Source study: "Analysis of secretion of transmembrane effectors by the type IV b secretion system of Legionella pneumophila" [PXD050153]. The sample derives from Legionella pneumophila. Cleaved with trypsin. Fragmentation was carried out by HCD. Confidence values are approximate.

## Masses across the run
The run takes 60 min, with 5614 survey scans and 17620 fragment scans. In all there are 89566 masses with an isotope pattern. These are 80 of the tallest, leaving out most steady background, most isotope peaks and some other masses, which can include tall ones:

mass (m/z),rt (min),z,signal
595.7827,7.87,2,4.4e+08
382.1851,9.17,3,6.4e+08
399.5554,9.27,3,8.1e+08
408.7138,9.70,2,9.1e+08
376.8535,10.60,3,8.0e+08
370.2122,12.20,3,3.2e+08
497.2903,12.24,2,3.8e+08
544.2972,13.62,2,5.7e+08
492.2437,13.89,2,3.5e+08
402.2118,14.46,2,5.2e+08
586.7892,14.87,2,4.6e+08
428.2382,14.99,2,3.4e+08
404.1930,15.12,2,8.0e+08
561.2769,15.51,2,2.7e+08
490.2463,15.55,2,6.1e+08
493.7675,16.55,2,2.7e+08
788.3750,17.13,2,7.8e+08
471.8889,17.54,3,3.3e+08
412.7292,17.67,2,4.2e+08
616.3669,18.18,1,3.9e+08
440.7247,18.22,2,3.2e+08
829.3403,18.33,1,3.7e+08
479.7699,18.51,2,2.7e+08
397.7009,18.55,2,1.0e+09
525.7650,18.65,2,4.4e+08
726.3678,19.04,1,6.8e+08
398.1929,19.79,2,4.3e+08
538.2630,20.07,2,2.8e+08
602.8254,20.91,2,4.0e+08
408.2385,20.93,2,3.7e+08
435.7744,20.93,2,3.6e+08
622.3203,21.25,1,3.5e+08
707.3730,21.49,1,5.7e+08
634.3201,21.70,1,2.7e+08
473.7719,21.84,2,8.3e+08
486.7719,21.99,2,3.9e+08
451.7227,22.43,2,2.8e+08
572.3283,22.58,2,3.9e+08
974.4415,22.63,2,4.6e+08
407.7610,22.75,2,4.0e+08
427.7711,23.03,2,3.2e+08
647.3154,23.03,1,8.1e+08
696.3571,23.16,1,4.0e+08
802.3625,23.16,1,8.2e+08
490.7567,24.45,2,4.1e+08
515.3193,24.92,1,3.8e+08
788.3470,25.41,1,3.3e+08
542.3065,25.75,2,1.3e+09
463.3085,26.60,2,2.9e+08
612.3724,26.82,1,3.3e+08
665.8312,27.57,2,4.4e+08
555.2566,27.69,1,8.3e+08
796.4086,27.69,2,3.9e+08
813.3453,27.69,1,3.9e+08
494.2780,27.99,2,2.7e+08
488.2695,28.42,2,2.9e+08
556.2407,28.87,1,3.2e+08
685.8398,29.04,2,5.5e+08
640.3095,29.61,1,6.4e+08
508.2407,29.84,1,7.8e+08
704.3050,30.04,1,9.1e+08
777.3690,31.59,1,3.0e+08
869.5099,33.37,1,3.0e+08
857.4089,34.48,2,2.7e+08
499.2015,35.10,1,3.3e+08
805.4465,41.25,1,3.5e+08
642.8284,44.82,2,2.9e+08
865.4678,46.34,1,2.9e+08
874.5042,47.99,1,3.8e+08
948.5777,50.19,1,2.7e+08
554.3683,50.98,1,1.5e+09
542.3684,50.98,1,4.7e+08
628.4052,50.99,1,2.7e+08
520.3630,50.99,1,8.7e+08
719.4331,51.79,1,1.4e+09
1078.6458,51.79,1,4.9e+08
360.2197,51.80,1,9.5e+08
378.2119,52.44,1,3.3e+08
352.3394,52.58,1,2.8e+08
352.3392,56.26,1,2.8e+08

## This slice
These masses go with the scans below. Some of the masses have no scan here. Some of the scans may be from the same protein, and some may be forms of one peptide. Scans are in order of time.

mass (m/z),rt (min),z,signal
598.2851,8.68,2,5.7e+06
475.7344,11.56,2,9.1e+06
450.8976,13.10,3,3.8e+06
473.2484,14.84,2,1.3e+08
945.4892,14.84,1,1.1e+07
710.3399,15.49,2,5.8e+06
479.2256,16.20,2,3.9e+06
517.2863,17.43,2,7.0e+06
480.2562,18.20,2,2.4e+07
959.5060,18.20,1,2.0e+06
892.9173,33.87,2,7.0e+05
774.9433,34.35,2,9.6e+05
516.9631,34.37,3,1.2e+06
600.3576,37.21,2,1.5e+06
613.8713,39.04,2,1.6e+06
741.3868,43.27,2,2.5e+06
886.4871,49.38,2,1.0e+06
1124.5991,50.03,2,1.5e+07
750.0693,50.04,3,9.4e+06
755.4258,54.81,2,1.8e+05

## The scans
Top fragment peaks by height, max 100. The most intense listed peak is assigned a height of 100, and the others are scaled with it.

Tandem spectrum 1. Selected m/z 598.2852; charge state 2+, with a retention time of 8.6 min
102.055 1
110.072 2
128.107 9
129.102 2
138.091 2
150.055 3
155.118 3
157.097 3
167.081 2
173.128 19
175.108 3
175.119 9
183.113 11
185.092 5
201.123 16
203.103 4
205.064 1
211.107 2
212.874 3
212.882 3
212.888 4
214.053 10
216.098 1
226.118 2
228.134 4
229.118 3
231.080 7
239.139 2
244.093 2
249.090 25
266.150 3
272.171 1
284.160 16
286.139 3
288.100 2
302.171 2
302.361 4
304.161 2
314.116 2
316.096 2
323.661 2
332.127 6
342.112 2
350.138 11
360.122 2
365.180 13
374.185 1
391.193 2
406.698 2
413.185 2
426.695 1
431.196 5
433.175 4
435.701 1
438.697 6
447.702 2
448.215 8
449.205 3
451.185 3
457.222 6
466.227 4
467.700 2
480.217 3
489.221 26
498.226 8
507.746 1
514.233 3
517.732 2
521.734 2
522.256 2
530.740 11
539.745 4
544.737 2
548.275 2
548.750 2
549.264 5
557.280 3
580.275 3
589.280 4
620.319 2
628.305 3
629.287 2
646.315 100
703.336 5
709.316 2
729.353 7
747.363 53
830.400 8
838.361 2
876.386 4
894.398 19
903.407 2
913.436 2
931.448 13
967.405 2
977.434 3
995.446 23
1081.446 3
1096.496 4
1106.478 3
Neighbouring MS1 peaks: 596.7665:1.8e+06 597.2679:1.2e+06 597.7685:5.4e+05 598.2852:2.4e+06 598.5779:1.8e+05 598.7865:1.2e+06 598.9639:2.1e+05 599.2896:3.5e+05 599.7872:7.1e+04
Shortlist:
#1 VTTM[+15.9949]TPTGSER (0.99)
Peak identities:
immonium E	102.055
a2	173.128
int(TT-CO)	175.108
y1	175.119
b2-H2O	183.113
int(TT-H2O)	185.092
b2	201.123
int(TT)	203.103
int(TM[+15.9949]-H2O)	231.080
int(TM[+15.9949])	249.090
b3-H2O	284.160
b3	302.171
y2	304.161
y6(2+)	323.661
int(TTM[+15.9949]-H2O)	332.127
int(TTM[+15.9949])	350.138
y7-H2O(2+)	365.180
y7(2+)	374.185
y3	391.193
b4-H2O	431.196
y8-H2O(2+)	438.697
y8(2+)	447.702
y4	448.215
b4	449.205
int(TTM[+15.9949]T)	451.185
y9-CH4SO(2+)	466.227
y9-H2O(2+)	489.221
y9(2+)	498.226
y10-H2O(2+)	539.745
y10(2+)	548.750
y5	549.264
precursor-H2O(2+)	589.280
y6-H2O	628.305
y6	646.315
y7-H2O	729.353
y7	747.363
y8-CH4SO	830.400
y8-H2O	876.386
y8	894.398
y9-CH4SO	931.448
y9-H2O	977.434
y9	995.446
y10	1096.496

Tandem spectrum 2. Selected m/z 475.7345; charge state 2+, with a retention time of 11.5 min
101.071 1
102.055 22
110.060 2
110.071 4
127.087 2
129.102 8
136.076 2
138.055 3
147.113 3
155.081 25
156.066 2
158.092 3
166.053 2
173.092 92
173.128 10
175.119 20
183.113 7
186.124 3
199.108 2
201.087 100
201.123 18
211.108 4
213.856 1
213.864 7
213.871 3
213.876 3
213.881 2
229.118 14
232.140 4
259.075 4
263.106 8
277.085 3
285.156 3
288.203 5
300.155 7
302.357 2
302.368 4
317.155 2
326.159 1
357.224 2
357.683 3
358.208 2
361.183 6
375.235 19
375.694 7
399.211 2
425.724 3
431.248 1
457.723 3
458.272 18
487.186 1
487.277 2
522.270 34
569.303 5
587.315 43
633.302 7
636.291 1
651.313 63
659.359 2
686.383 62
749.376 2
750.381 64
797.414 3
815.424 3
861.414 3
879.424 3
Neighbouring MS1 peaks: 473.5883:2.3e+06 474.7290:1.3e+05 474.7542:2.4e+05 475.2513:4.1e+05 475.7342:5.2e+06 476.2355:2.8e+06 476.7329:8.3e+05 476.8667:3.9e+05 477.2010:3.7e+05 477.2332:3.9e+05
Shortlist:
#1 AEVEM[+15.9949]SIR (0.99)
Peak identities:
immonium E	102.055
y1-NH3	158.092
a2	173.092
int(SI-CO)	173.128
y1	175.119
int(SI-H2O)	183.113
b2	201.087
int(SI)	201.123
int(EV-H2O)	211.108
int(EV)	229.118
int(EM[+15.9949]-H2O)	259.075
int(EM[+15.9949])	277.085
y2	288.203
b3	300.155
y5-H2O(2+)	317.155
y5(2+)	326.159
y3-H2O	357.224
y3-NH3	358.208
y3	375.235
y6(2+)	375.694
y4-CH4SO	458.272
y4	522.270
y5-CH4SO	587.315
y5-H2O	633.302
y5	651.313
y6-CH4SO	686.383
y6	750.381
y7-CH4SO	815.424
y7-H2O	861.414
y7	879.424

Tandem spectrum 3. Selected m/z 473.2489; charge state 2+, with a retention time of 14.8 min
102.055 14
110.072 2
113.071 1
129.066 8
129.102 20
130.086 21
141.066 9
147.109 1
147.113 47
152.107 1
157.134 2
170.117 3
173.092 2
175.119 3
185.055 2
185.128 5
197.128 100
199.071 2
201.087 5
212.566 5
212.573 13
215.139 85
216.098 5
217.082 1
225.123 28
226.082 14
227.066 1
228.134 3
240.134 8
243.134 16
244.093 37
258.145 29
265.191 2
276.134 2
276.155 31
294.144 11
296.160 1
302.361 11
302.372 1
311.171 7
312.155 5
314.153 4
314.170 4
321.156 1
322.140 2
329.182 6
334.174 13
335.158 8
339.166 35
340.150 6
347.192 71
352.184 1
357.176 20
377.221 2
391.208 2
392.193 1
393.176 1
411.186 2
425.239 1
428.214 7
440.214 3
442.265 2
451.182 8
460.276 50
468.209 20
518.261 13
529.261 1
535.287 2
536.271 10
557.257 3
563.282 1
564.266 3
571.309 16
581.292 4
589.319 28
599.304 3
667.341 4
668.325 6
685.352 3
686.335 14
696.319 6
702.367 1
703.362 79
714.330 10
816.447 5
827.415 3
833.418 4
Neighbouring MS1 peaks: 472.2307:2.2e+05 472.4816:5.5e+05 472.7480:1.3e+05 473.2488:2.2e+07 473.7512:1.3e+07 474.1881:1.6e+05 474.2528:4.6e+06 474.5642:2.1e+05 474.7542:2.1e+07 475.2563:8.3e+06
Shortlist:
#1 ELNELAEK (0.99)
Peak identities:
a1	102.055
y1-H2O	129.102
y1-NH3	130.086
y1	147.113
int(LA-CO)	157.134
int(AE-CO)	173.092
int(LA)	185.128
int(AE)	201.087
a2	215.139
int(NE-CO)	216.098
b2-H2O	225.123
int(NE-H2O)	226.082
int(LN)	228.134
b2	243.134
int(NE)	244.093
y2-H2O	258.145
y2	276.155
int(ELA-H2O)	296.160
int(ELA)	314.170
a3	329.182
b3-H2O	339.166
b3-NH3	340.150
y3	347.192
y6(2+)	352.184
b3	357.176
int(NELA)	428.214
y4-H2O	442.265
y4	460.276
b4-H2O	468.209
y5-H2O	571.309
b5-H2O	581.292
y5	589.319
b5	599.304
y6-H2O	685.352
y6-NH3	686.335
y6	703.362
y7	816.447

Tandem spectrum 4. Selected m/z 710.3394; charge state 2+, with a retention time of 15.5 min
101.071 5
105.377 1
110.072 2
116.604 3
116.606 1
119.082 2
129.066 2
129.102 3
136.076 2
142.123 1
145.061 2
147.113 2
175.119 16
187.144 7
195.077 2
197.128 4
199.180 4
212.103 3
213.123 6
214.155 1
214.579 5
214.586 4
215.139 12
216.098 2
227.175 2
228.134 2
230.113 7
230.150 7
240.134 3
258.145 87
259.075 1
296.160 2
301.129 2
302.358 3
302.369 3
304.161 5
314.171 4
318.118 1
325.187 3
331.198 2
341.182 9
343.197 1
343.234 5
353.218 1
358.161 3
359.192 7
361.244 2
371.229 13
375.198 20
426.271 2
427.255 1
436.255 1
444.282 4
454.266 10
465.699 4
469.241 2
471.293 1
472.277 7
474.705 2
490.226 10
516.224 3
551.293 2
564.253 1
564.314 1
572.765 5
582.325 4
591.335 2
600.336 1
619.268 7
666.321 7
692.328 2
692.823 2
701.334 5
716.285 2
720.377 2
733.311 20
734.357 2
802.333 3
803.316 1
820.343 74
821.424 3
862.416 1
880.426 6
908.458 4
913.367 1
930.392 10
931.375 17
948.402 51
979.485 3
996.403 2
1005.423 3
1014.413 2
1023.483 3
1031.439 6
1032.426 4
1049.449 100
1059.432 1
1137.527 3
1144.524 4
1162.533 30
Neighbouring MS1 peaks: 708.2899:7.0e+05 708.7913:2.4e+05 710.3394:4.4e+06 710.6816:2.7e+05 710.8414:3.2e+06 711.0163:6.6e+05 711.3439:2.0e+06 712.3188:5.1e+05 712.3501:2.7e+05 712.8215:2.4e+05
Shortlist:
#1 SGILTQSNEDAER (0.99)
Peak identities:
immonium Q	101.071
b2	145.061
y1	175.119
int(LT-CO)	187.144
int(LT-H2O)	197.128
int(IL-CO)	199.180
int(TQ-H2O)	212.103
int(LT)	215.139
int(QS)	216.098
int(IL)	227.175
int(TQ)	230.113
a3	230.150
b3-H2O	240.134
b3	258.145
y2	304.161
int(LTQ-H2O)	325.187
int(LTQ)	343.197
a4	343.234
b4-H2O	353.218
b4	371.229
y3	375.198
a5	444.282
b5-H2O	454.266
y8-H2O(2+)	465.699
b5	472.277
y8(2+)	474.705
y4	490.226
y9-H2O(2+)	516.224
y10-H2O(2+)	572.765
b6-H2O	582.325
b6	600.336
y5	619.268
precursor-H2O(2+)	701.334
y6-NH3	716.285
y6	733.311
y7-H2O	802.333
y7-NH3	803.316
y7	820.343
y8-H2O	930.392
y8-NH3	931.375
y8	948.402
y9-H2O	1031.439
y9-NH3	1032.426
y9	1049.449
y10-H2O	1144.524
y10	1162.533

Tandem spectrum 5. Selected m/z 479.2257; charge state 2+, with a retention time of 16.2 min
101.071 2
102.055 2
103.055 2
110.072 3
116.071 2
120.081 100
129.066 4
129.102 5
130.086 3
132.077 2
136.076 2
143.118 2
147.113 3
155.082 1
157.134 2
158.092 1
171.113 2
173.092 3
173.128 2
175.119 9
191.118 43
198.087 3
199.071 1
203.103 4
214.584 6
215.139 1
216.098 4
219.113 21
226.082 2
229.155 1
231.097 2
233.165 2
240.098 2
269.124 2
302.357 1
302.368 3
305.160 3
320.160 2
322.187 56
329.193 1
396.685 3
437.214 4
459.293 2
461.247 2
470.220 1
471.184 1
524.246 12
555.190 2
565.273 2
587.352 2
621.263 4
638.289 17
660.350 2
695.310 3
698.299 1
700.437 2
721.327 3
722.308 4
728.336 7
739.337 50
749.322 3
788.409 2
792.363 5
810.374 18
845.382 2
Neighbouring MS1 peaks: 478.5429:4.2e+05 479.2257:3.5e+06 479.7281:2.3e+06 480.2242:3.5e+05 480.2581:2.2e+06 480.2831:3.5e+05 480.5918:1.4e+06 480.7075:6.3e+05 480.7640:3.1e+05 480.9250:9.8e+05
Shortlist:
#1 FATNSDFR (0.99)
Peak identities:
immonium F	120.081
int(AT-H2O)	155.082
y1-NH3	158.092
int(AT)	173.092
y1	175.119
a2	191.118
int(TN-H2O)	198.087
int(TN)	216.098
b2	219.113
y2-NH3	305.160
b3	320.160
y2	322.187
y7-H2O(2+)	396.685
y3	437.214
precursor-H2O(2+)	470.220
y4	524.246
y5-NH3	621.263
y5	638.289
y6-H2O	721.327
y6-NH3	722.308
y6	739.337
y7-H2O	792.363
y7	810.374

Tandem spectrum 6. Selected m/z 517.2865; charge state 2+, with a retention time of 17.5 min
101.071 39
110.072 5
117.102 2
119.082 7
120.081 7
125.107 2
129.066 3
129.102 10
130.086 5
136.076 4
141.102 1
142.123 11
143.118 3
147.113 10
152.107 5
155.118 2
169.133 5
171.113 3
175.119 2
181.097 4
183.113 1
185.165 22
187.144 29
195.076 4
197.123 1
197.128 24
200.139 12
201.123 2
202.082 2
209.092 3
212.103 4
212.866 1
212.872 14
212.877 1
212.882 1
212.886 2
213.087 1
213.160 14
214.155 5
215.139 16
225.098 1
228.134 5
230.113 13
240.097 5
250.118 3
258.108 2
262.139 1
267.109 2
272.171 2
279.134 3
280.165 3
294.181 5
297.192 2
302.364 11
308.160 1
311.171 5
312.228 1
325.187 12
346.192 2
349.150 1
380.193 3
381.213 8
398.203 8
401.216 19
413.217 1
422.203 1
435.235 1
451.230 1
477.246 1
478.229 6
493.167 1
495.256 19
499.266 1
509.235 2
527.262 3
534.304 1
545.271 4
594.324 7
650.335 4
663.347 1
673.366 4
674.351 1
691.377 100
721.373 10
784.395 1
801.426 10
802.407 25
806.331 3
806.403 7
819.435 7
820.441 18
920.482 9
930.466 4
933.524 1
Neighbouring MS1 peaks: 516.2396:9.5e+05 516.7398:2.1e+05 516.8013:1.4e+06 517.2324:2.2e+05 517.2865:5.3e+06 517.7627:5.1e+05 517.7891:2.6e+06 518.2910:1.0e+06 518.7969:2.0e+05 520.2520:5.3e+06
Shortlist:
#1 LTQPVNSFK (0.99)
Peak identities:
immonium Q	101.071
immonium F	120.081
y1-H2O	129.102
y1-NH3	130.086
y1	147.113
a2	187.144
b2-H2O	197.128
int(NS)	202.082
int(TQ-H2O)	212.103
b2	215.139
int(TQ)	230.113
y2	294.181
int(PVN)	311.171
b3-H2O	325.187
y6(2+)	346.192
int(NSF)	349.150
y3	381.213
int(PVNS)	398.203
y7-H2O(2+)	401.216
y4-H2O	477.246
y4-NH3	478.229
y4	495.256
int(PVNSF)	545.271
y5	594.324
y6-H2O	673.366
y6-NH3	674.351
y6	691.377
y7-H2O	801.426
y7-NH3	802.407
y7	819.435
y8	920.482
Probably mixed in: VLVASSTIDK (2+, m/z 516.80): b2 213.160, y2 262.139, b3 312.228, y6 650.335, y7 721.373, y8 820.441, y9 933.524

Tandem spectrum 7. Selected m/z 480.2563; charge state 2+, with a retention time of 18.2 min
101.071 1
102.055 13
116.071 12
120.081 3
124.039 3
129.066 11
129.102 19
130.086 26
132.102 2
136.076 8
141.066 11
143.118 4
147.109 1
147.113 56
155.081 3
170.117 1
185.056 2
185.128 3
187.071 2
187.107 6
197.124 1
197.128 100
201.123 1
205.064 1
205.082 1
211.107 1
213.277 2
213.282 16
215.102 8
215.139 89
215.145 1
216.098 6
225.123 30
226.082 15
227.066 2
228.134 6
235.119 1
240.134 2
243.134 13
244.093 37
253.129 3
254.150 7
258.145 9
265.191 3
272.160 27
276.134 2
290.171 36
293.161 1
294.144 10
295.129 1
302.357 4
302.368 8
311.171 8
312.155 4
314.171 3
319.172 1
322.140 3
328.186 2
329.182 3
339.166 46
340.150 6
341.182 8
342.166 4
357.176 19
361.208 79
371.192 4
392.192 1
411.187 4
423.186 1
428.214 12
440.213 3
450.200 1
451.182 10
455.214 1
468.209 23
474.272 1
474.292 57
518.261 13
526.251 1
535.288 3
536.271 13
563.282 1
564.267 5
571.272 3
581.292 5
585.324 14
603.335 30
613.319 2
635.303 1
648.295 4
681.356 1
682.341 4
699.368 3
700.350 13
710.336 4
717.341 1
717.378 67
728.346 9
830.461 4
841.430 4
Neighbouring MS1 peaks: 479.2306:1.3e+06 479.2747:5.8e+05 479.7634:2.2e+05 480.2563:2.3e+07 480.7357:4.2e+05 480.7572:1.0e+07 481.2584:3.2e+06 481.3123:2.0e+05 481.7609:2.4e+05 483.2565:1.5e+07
Against scan 3, the neutral mass is about 14.01 Da heavier. Shared peaks include that scan's b2, b3 and y1. Shifted by that mass: scan 3's y2 to 290.171, y3 to 361.208, y4 to 474.292, y5 to 603.335, y6 to 717.378.
Shortlist:
#1 ELNELAE[+14.0157]K (0.90)
Peak identities:
a1	102.055
y1-H2O	129.102
y1-NH3	130.086
y1	147.113
int(LA)	185.128
int(AE[+14.0157]-CO)	187.107
int(AE[+14.0157])	215.102
a2	215.139
int(NE-CO)	216.098
b2-H2O	225.123
int(NE-H2O)	226.082
int(LN)	228.134
b2	243.134
int(NE)	244.093
y2-H2O	272.160
y2	290.171
int(ELA)	314.171
int(LAE[+14.0157])	328.186
a3	329.182
b3-H2O	339.166
b3-NH3	340.150
b3	357.176
y3	361.208
int(NELA)	428.214
b4-H2O	468.209
y4	474.292
b5-H2O	581.292
y5-H2O	585.324
y5	603.335
y6-H2O	699.368
y6-NH3	700.350
y6	717.378
y7	830.461

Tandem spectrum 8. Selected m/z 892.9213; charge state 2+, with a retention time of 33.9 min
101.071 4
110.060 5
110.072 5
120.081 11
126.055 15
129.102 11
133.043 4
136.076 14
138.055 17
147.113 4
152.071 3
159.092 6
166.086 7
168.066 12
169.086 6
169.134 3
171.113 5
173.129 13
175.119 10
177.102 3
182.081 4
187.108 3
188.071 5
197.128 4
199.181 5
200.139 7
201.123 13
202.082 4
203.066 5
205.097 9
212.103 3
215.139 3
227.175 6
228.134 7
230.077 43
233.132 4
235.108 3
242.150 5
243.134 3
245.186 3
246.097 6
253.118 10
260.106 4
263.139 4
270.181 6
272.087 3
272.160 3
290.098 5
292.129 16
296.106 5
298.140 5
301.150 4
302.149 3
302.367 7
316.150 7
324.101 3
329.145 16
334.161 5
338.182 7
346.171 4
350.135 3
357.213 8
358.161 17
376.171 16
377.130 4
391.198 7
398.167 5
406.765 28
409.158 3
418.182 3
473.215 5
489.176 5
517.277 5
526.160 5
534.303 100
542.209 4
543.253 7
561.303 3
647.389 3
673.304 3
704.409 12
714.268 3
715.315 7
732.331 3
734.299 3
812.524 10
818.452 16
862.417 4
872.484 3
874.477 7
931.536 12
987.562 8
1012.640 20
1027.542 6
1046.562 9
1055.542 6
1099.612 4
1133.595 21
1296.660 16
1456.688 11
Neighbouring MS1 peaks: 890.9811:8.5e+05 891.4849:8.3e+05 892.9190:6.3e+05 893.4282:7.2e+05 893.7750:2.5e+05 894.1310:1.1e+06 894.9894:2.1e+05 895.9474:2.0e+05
Shortlist:
#1 DNVC[+57.0215]YSDLNGIPVYR (0.99)
Peak identities:
immonium C(cam)	133.043
immonium Y	136.076
y1	175.119
a2	202.082
b2	230.077
int(SDL-H2O)	298.140
a3	301.150
int(SDL)	316.150
b3	329.145
y2	338.182
b4	489.176
y4-NH3	517.277
int(C[+57.0215]YSD)	526.160
y4	534.303
y5	647.389
y6	704.409
y7	818.452
y8	931.536
y9	1046.562
y10	1133.595
y11	1296.660
y12	1456.688

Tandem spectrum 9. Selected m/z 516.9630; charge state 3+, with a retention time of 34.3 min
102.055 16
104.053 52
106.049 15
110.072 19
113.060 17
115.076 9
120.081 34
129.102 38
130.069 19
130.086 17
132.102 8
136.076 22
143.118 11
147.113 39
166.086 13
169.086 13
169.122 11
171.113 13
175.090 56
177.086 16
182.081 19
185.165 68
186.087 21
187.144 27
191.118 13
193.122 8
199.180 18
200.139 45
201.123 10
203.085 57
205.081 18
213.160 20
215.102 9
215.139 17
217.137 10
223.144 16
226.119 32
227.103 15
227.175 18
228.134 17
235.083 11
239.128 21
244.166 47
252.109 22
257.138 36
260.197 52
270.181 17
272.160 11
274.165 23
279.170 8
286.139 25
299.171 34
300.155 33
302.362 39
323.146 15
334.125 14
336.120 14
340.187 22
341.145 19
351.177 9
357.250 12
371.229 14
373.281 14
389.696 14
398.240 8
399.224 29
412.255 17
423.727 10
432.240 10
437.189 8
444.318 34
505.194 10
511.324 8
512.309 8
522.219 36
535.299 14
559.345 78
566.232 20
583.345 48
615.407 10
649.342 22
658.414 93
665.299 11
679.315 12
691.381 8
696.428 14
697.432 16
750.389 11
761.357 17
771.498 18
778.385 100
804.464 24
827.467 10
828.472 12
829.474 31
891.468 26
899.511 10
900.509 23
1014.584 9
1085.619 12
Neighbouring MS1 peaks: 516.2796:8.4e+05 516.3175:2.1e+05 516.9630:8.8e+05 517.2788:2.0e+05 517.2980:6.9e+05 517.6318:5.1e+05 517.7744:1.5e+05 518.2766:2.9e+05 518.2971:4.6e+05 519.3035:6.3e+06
Shortlist:
#1 LVNHANELVDAIIK (0.99)
Peak identities:
immonium E	102.055
immonium H	110.072
y1-H2O	129.102
y1-NH3	130.086
y1	147.113
a2	185.165
y3(2+)	187.144
b2	213.160
y2	260.197
int(VDA)	286.139
int(DAI)	300.155
int(NHA)	323.146
int(VNH)	351.177
y3	373.281
b7(2+)	389.696
int(LVDA)	399.224
int(NHAN)	437.189
y4	444.318
b5	535.299
y5	559.345
b6	649.342
y6	658.414
a7	750.389
b7-NH3	761.357
y7	771.498
b7	778.385
b8	891.468
y9	1014.584
y10	1085.619

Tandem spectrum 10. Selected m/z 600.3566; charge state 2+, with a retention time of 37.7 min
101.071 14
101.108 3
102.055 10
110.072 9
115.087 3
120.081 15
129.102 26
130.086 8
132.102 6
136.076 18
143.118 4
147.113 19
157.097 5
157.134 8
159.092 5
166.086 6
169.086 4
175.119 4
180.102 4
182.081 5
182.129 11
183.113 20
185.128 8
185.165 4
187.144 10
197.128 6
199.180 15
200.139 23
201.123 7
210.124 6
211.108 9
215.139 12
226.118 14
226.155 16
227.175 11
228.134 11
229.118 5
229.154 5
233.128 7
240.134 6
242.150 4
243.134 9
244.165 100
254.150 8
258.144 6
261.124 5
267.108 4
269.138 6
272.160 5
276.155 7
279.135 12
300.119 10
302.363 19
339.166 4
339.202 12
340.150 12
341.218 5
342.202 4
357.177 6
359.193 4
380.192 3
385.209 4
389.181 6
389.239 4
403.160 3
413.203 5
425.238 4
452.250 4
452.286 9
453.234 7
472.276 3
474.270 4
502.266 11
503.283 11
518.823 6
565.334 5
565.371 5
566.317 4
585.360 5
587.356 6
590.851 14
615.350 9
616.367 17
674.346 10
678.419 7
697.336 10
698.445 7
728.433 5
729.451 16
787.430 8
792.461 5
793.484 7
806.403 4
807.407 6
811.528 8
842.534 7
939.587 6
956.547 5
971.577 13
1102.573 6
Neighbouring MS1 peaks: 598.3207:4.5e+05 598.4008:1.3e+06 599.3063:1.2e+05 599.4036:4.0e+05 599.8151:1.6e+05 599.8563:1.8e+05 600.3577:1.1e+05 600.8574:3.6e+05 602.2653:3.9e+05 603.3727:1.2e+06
Shortlist:
#1 YPQLIIIDPK (0.99)
Peak identities:
immonium Q	101.071
immonium K	101.108
y1-H2O	129.102
y1-NH3	130.086
immonium Y	136.076
y1	147.113
y2-H2O	226.155
a2	233.128
y2	244.165
b2	261.124
int(PQL)	339.202
int(IID)	342.202
y3	359.193
b3	389.181
int(PQLI)	452.286
y4	472.276
a4	474.270
b4	502.266
y9(2+)	518.823
int(PQLII)	565.371
y5	585.360
a5	587.356
b5	615.350
y6	698.445
b6	728.433
y7	811.528
y8	939.587
b8	956.547
Probably mixed in: QVELLLNIEK (2+, m/z 599.86): b2 228.134, y2 276.155, b3 357.177, y3 389.239, y4 503.283, y5 616.367, y6 729.451, y7 842.534, y8 971.577

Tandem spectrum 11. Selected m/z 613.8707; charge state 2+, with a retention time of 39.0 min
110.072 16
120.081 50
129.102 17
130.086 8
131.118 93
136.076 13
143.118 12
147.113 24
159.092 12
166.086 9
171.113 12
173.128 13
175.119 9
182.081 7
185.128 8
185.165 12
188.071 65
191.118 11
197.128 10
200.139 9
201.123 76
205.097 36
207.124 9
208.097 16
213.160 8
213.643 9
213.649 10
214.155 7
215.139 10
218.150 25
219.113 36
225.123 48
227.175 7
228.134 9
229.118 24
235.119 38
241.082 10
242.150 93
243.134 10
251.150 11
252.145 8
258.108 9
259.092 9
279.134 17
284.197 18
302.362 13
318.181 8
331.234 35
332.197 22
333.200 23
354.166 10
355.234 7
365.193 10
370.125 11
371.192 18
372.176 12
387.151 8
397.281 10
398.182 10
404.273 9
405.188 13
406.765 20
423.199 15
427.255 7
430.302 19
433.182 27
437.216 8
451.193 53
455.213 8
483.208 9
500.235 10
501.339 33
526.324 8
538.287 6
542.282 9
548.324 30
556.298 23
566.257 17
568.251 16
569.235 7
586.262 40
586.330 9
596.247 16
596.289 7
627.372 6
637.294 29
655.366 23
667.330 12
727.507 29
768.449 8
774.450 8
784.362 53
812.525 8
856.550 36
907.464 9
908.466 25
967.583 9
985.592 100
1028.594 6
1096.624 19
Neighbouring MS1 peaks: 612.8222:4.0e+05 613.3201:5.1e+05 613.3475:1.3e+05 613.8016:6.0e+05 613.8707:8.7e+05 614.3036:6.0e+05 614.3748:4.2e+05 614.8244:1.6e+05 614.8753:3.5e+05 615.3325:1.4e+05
Shortlist:
#1 LQEEILAVIAK (0.99)
Peak identities:
y1-H2O	129.102
y1-NH3	130.086
y1	147.113
y2-H2O	200.139
y2-NH3	201.123
a2	214.155
y2	218.150
b2-NH3	225.123
b2	242.150
int(LAV)	284.197
y3	331.234
b3-NH3	354.166
int(AVIA)	355.234
b3	371.192
int(EEI)	372.176
int(QEE)	387.151
int(ILAV)	397.281
int(EILA)	427.255
y4	430.302
b4-NH3	483.208
b4	500.235
y5	501.339
y10-H2O(2+)	548.324
b5-NH3	596.289
y7	727.507
y8	856.550
y9-H2O	967.583
y9	985.592
y10-NH3	1096.624

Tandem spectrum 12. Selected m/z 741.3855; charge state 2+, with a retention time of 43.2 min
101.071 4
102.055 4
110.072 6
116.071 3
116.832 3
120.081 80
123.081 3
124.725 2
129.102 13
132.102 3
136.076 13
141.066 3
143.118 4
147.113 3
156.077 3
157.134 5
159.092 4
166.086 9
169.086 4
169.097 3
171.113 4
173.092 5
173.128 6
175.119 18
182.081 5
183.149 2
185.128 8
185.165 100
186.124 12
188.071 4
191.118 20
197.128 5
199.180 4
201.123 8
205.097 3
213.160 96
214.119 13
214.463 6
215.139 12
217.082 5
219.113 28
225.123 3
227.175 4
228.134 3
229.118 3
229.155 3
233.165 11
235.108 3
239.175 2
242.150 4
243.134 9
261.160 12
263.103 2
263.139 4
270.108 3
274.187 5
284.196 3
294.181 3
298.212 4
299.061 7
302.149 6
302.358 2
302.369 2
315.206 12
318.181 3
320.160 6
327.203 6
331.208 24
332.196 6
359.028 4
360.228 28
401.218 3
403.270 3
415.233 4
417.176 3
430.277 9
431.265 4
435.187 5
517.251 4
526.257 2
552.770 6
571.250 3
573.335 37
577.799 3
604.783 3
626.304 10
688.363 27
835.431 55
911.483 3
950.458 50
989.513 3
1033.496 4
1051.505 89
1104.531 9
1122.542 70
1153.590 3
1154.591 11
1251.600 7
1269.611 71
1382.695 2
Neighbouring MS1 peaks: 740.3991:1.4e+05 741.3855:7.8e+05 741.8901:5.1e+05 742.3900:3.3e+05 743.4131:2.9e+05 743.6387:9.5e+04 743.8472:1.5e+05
Shortlist:
#1 VLFATDFDE[+14.0157]VGVR (0.90)
Peak identities:
immonium F	120.081
int(AT)	173.092
y1	175.119
a2	185.165
int(FA-CO)	191.118
b2	213.160
int(E[+14.0157]V-CO)	215.139
int(TD)	217.082
int(FA)	219.113
int(E[+14.0157]V-H2O)	225.123
int(LF-CO)	233.165
int(DF-CO)	235.108
int(E[+14.0157]V)	243.134
int(LF)	261.160
int(DF)	263.103
y2	274.187
int(FAT-H2O)	302.149
int(FAT)	320.160
y3	331.208
int(LFA)	332.196
b3	360.228
a4	403.270
y4	430.277
b4	431.265
int(FATD)	435.187
y9-H2O(2+)	517.251
y9(2+)	526.257
y10-H2O(2+)	552.770
y5	573.335
y11-H2O(2+)	626.304
y6	688.363
y7	835.431
y8	950.458
y9-H2O	1033.496
y9	1051.505
y10-H2O	1104.531
y10	1122.542
y11-H2O	1251.600
y11	1269.611
y12	1382.695

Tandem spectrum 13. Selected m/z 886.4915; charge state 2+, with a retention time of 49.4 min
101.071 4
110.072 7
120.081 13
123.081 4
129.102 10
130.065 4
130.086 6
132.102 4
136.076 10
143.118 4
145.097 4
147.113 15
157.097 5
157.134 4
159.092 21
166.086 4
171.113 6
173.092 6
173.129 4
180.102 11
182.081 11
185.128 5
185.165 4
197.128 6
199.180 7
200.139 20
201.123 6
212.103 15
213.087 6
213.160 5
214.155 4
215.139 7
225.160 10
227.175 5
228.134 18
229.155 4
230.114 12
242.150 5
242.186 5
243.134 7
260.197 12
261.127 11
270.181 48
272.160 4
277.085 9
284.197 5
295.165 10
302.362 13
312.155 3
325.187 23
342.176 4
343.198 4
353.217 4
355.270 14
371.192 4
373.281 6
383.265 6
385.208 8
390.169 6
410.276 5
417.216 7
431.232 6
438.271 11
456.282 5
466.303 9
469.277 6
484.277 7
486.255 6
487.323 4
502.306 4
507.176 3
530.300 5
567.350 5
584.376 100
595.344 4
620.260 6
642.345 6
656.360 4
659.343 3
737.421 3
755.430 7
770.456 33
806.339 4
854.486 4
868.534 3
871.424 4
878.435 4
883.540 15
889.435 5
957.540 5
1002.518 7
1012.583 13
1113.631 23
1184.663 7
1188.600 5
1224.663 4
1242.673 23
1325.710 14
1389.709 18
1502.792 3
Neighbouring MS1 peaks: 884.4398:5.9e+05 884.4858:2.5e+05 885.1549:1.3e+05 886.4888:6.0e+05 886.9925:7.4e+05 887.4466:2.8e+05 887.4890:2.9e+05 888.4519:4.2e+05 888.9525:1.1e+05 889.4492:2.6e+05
Shortlist:
#1 VGIIM[+15.9949]ETELWPNLIK (0.99)
Peak identities:
a2	129.102
y1-NH3	130.086
int(GI-CO)	143.118
y1	147.113
b2	157.097
immonium W	159.092
int(GI)	171.113
int(II-CO)	199.180
int(NL-CO)	200.139
int(PN)	212.103
int(EL-CO)	215.139
int(II)	227.175
int(NL)	228.134
a3	242.186
int(EL)	243.134
y2	260.197
int(IM[+15.9949])	261.127
b3	270.181
int(M[+15.9949]E)	277.085
int(GII)	284.197
int(PNL)	325.187
y3-H2O	355.270
y3	373.281
b4	383.265
int(IM[+15.9949]E)	390.169
int(GIIM[+15.9949])	431.232
int(PNLI)	438.271
b5-CH4SO	466.303
y4	487.323
a5	502.306
int(M[+15.9949]ETE)	507.176
b5	530.300
y5-NH3	567.350
y5	584.376
b6-CH4SO	595.344
b6	659.343
y6	770.456
precursor-CH4SO(2+)	854.486
b8-H2O	871.424
y7	883.540
b8	889.435
b9	1002.518
y8	1012.583
y9	1113.631
b10	1188.600
y10-H2O	1224.663
y10	1242.673
y11-CH4SO	1325.710
y11	1389.709
y12	1502.792

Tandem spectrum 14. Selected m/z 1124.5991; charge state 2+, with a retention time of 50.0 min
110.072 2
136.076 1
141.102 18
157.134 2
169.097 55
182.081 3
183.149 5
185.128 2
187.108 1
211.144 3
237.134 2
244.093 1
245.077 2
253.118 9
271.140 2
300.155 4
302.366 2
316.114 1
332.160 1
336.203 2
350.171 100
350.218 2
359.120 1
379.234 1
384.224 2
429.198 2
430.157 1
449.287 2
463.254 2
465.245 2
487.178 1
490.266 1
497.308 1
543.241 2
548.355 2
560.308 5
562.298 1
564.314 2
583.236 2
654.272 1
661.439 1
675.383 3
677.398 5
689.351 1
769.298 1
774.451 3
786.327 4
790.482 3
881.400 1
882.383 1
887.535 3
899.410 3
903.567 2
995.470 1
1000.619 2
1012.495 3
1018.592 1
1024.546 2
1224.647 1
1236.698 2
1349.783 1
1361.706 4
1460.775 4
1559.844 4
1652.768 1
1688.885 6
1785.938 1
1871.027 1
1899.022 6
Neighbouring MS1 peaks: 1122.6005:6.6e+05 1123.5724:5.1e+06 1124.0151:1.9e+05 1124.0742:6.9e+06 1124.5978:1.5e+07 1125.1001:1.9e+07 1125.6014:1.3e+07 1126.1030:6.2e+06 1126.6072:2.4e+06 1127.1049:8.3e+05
Shortlist:
#1 IADENGADLILVHVVEPIPAY (0.99)
Peak identities:
immonium H	110.072
immonium Y	136.076
int(PA-CO)	141.102
a2	157.134
int(PA)	169.097
y1	182.081
int(PI-CO)	183.149
b2	185.128
int(PI)	211.144
int(VH)	237.134
int(EN)	244.093
int(DE)	245.077
y2	253.118
b3	300.155
int(ADE)	316.114
y3-H2O	332.160
int(VHV)	336.203
y3	350.171
int(LVH)	350.218
int(DEN)	359.120
int(PIPA)	379.234
b4	429.198
int(ADEN)	430.157
int(LVHV)	449.287
y4	463.254
int(HVVE)	465.245
b5	543.241
y5	560.308
b6-NH3	583.236
b7-NH3	654.272
y6	689.351
b8-NH3	769.298
b8	786.327
b9-H2O	881.400
b9-NH3	882.383
b9	899.410
b10-NH3	995.470
b10	1012.495
y9	1024.546
b12	1224.647
y11	1236.698
y12	1349.783
b13	1361.706
b14	1460.775
b15	1559.844
b16	1688.885
b17	1785.938
a18	1871.027
b18	1899.022

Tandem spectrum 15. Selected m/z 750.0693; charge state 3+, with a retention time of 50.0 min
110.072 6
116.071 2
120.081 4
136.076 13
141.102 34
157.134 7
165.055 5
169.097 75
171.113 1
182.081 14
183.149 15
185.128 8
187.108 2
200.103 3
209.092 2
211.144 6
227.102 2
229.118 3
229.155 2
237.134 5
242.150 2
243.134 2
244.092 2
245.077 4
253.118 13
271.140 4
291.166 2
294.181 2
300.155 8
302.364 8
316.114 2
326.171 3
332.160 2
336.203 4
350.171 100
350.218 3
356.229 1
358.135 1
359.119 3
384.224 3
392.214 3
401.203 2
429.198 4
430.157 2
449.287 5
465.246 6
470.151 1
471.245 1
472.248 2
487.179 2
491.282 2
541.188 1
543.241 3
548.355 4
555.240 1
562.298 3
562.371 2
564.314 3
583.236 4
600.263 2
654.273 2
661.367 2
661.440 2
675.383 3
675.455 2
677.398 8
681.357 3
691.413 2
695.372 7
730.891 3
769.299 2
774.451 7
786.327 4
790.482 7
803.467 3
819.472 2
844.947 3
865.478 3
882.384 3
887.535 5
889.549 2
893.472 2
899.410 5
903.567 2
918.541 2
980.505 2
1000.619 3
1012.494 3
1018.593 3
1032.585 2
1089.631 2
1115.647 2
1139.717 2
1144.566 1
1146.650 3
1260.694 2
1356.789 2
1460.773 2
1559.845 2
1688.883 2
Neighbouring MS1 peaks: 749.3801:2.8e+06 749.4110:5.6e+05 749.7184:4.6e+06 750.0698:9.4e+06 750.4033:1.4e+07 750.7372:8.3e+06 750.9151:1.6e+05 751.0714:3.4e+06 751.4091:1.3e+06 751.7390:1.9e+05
Same neutral mass as scan 14, in a different charge state and at about the same time. The peaks in common include that scan's b9, b10, b14, b15, b16, y1, y2 and y3.
Shortlist:
#1 IADENGADLILVHVVEPIPAY (0.99)
Peak identities:
immonium H	110.072
immonium Y	136.076
int(PA-CO)	141.102
a2	157.134
int(PA)	169.097
y1	182.081
int(PI-CO)	183.149
b2	185.128
int(EP-H2O)	209.092
int(PI)	211.144
int(EP)	227.102
int(DL)	229.118
int(VH)	237.134
int(EN)	244.092
int(DE)	245.077
y2	253.118
b3	300.155
int(ADE)	316.114
int(VEP)	326.171
y3-H2O	332.160
int(VHV)	336.203
y3	350.171
int(LVH)	350.218
int(NGAD)	358.135
int(DEN)	359.119
a4	401.203
b4	429.198
int(ADEN)	430.157
int(LVHV)	449.287
int(HVVE)	465.246
b5	543.241
b6-NH3	583.236
b6	600.263
b7-NH3	654.273
b13(2+)	681.357
b14(2+)	730.891
b8-NH3	769.299
b8	786.327
b16(2+)	844.947
b9-NH3	882.384
b17(2+)	893.472
b9	899.410
b10	1012.494
b14	1460.773
b15	1559.845
b16	1688.883

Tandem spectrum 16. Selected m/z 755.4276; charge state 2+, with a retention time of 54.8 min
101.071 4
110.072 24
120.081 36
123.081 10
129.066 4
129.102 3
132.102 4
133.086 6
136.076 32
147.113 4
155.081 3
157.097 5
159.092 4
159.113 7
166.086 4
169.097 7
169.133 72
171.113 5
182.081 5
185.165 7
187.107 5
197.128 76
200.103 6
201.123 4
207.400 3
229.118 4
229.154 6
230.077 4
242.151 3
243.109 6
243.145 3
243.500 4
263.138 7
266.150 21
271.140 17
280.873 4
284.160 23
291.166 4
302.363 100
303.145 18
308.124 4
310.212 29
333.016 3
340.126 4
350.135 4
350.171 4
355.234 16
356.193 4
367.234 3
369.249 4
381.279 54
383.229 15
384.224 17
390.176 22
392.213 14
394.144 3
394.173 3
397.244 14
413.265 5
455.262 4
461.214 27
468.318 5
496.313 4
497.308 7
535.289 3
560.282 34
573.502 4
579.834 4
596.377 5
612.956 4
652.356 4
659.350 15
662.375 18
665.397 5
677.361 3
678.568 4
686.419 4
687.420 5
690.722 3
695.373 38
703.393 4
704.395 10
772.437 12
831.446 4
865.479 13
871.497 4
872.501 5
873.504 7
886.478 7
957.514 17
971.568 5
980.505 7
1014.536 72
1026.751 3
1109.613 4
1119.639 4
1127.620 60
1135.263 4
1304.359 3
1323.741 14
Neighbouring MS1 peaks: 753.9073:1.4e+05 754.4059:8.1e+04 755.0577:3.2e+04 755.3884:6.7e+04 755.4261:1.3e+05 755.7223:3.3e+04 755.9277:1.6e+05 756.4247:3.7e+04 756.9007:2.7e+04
Shortlist: no confident match

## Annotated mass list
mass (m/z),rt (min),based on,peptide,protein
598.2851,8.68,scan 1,VTTM[+15.9949]TPTGSER,3-deoxy-D-manno-octulosonic acid transferase (A0AAN5PH34)
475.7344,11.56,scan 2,AEVEM[+15.9949]SIR,uspA
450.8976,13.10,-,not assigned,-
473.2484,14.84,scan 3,ELNELAEK,uspA
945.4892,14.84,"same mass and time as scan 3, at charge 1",ELNELAEK,uspA
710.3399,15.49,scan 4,SGILTQSNEDAER,3-deoxy-D-manno-octulosonic acid transferase (A0AAN5PH34)
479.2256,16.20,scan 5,FATNSDFR,Phosphatase (A0AAP3HDF4)
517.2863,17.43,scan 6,LTQPVNSFK,Phosphatase (A0AAP3HDF4)
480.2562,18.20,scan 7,ELNELAE[+14.0157]K,uspA
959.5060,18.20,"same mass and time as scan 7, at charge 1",ELNELAE[+14.0157]K,uspA
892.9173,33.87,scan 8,DNVC[+57.0215]YSDLNGIPVYR,Acyltransferase (A0AAN5PEH5)
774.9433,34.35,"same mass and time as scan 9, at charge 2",LVNHANELVDAIIK,3-deoxy-D-manno-octulosonic acid transferase (A0AAN5PH34)
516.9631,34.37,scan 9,LVNHANELVDAIIK,3-deoxy-D-manno-octulosonic acid transferase (A0AAN5PH34)
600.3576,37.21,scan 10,YPQLIIIDPK,Acyltransferase (A0AAN5PEH5)
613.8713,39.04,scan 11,LQEEILAVIAK,minE
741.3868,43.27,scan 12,VLFATDFDE[+14.0157]VGVR,uspA
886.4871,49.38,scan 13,VGIIM[+15.9949]ETELWPNLIK,3-deoxy-D-manno-octulosonic acid transferase (A0AAN5PH34)
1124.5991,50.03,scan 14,IADENGADLILVHVVEPIPAY,uspA
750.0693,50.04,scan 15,IADENGADLILVHVVEPIPAY,uspA
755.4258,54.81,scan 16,not assigned,-

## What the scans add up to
- Scans 1, 4, 9 and 13: 4 peptides of 3-deoxy-D-manno-octulosonic acid transferase (JBJ86_05695, A0AAN5PH34). These scans cover residues 81-91, 124-138, 177-189 and 369-382 of its 421 residues.
- Scans 2, 3, 7, 12, 14 and 15: 4 peptides of Universal stress protein (uspA, A0A130PQU0). These scans cover residues 5-17, 25-45, 54-61 and 67-74 of its 143 residues.
- Scans 5 and 6: 2 peptides of Phosphatase (O6C86_07635, A0AAP3HDF4). These scans cover residues 239-246 and 253-261 of its 278 residues.
- Scans 8 and 10: 2 peptides of Acyltransferase (JBJ86_04310, A0AAN5PEH5). These scans cover residues 603-612 and 618-632 of its 658 residues.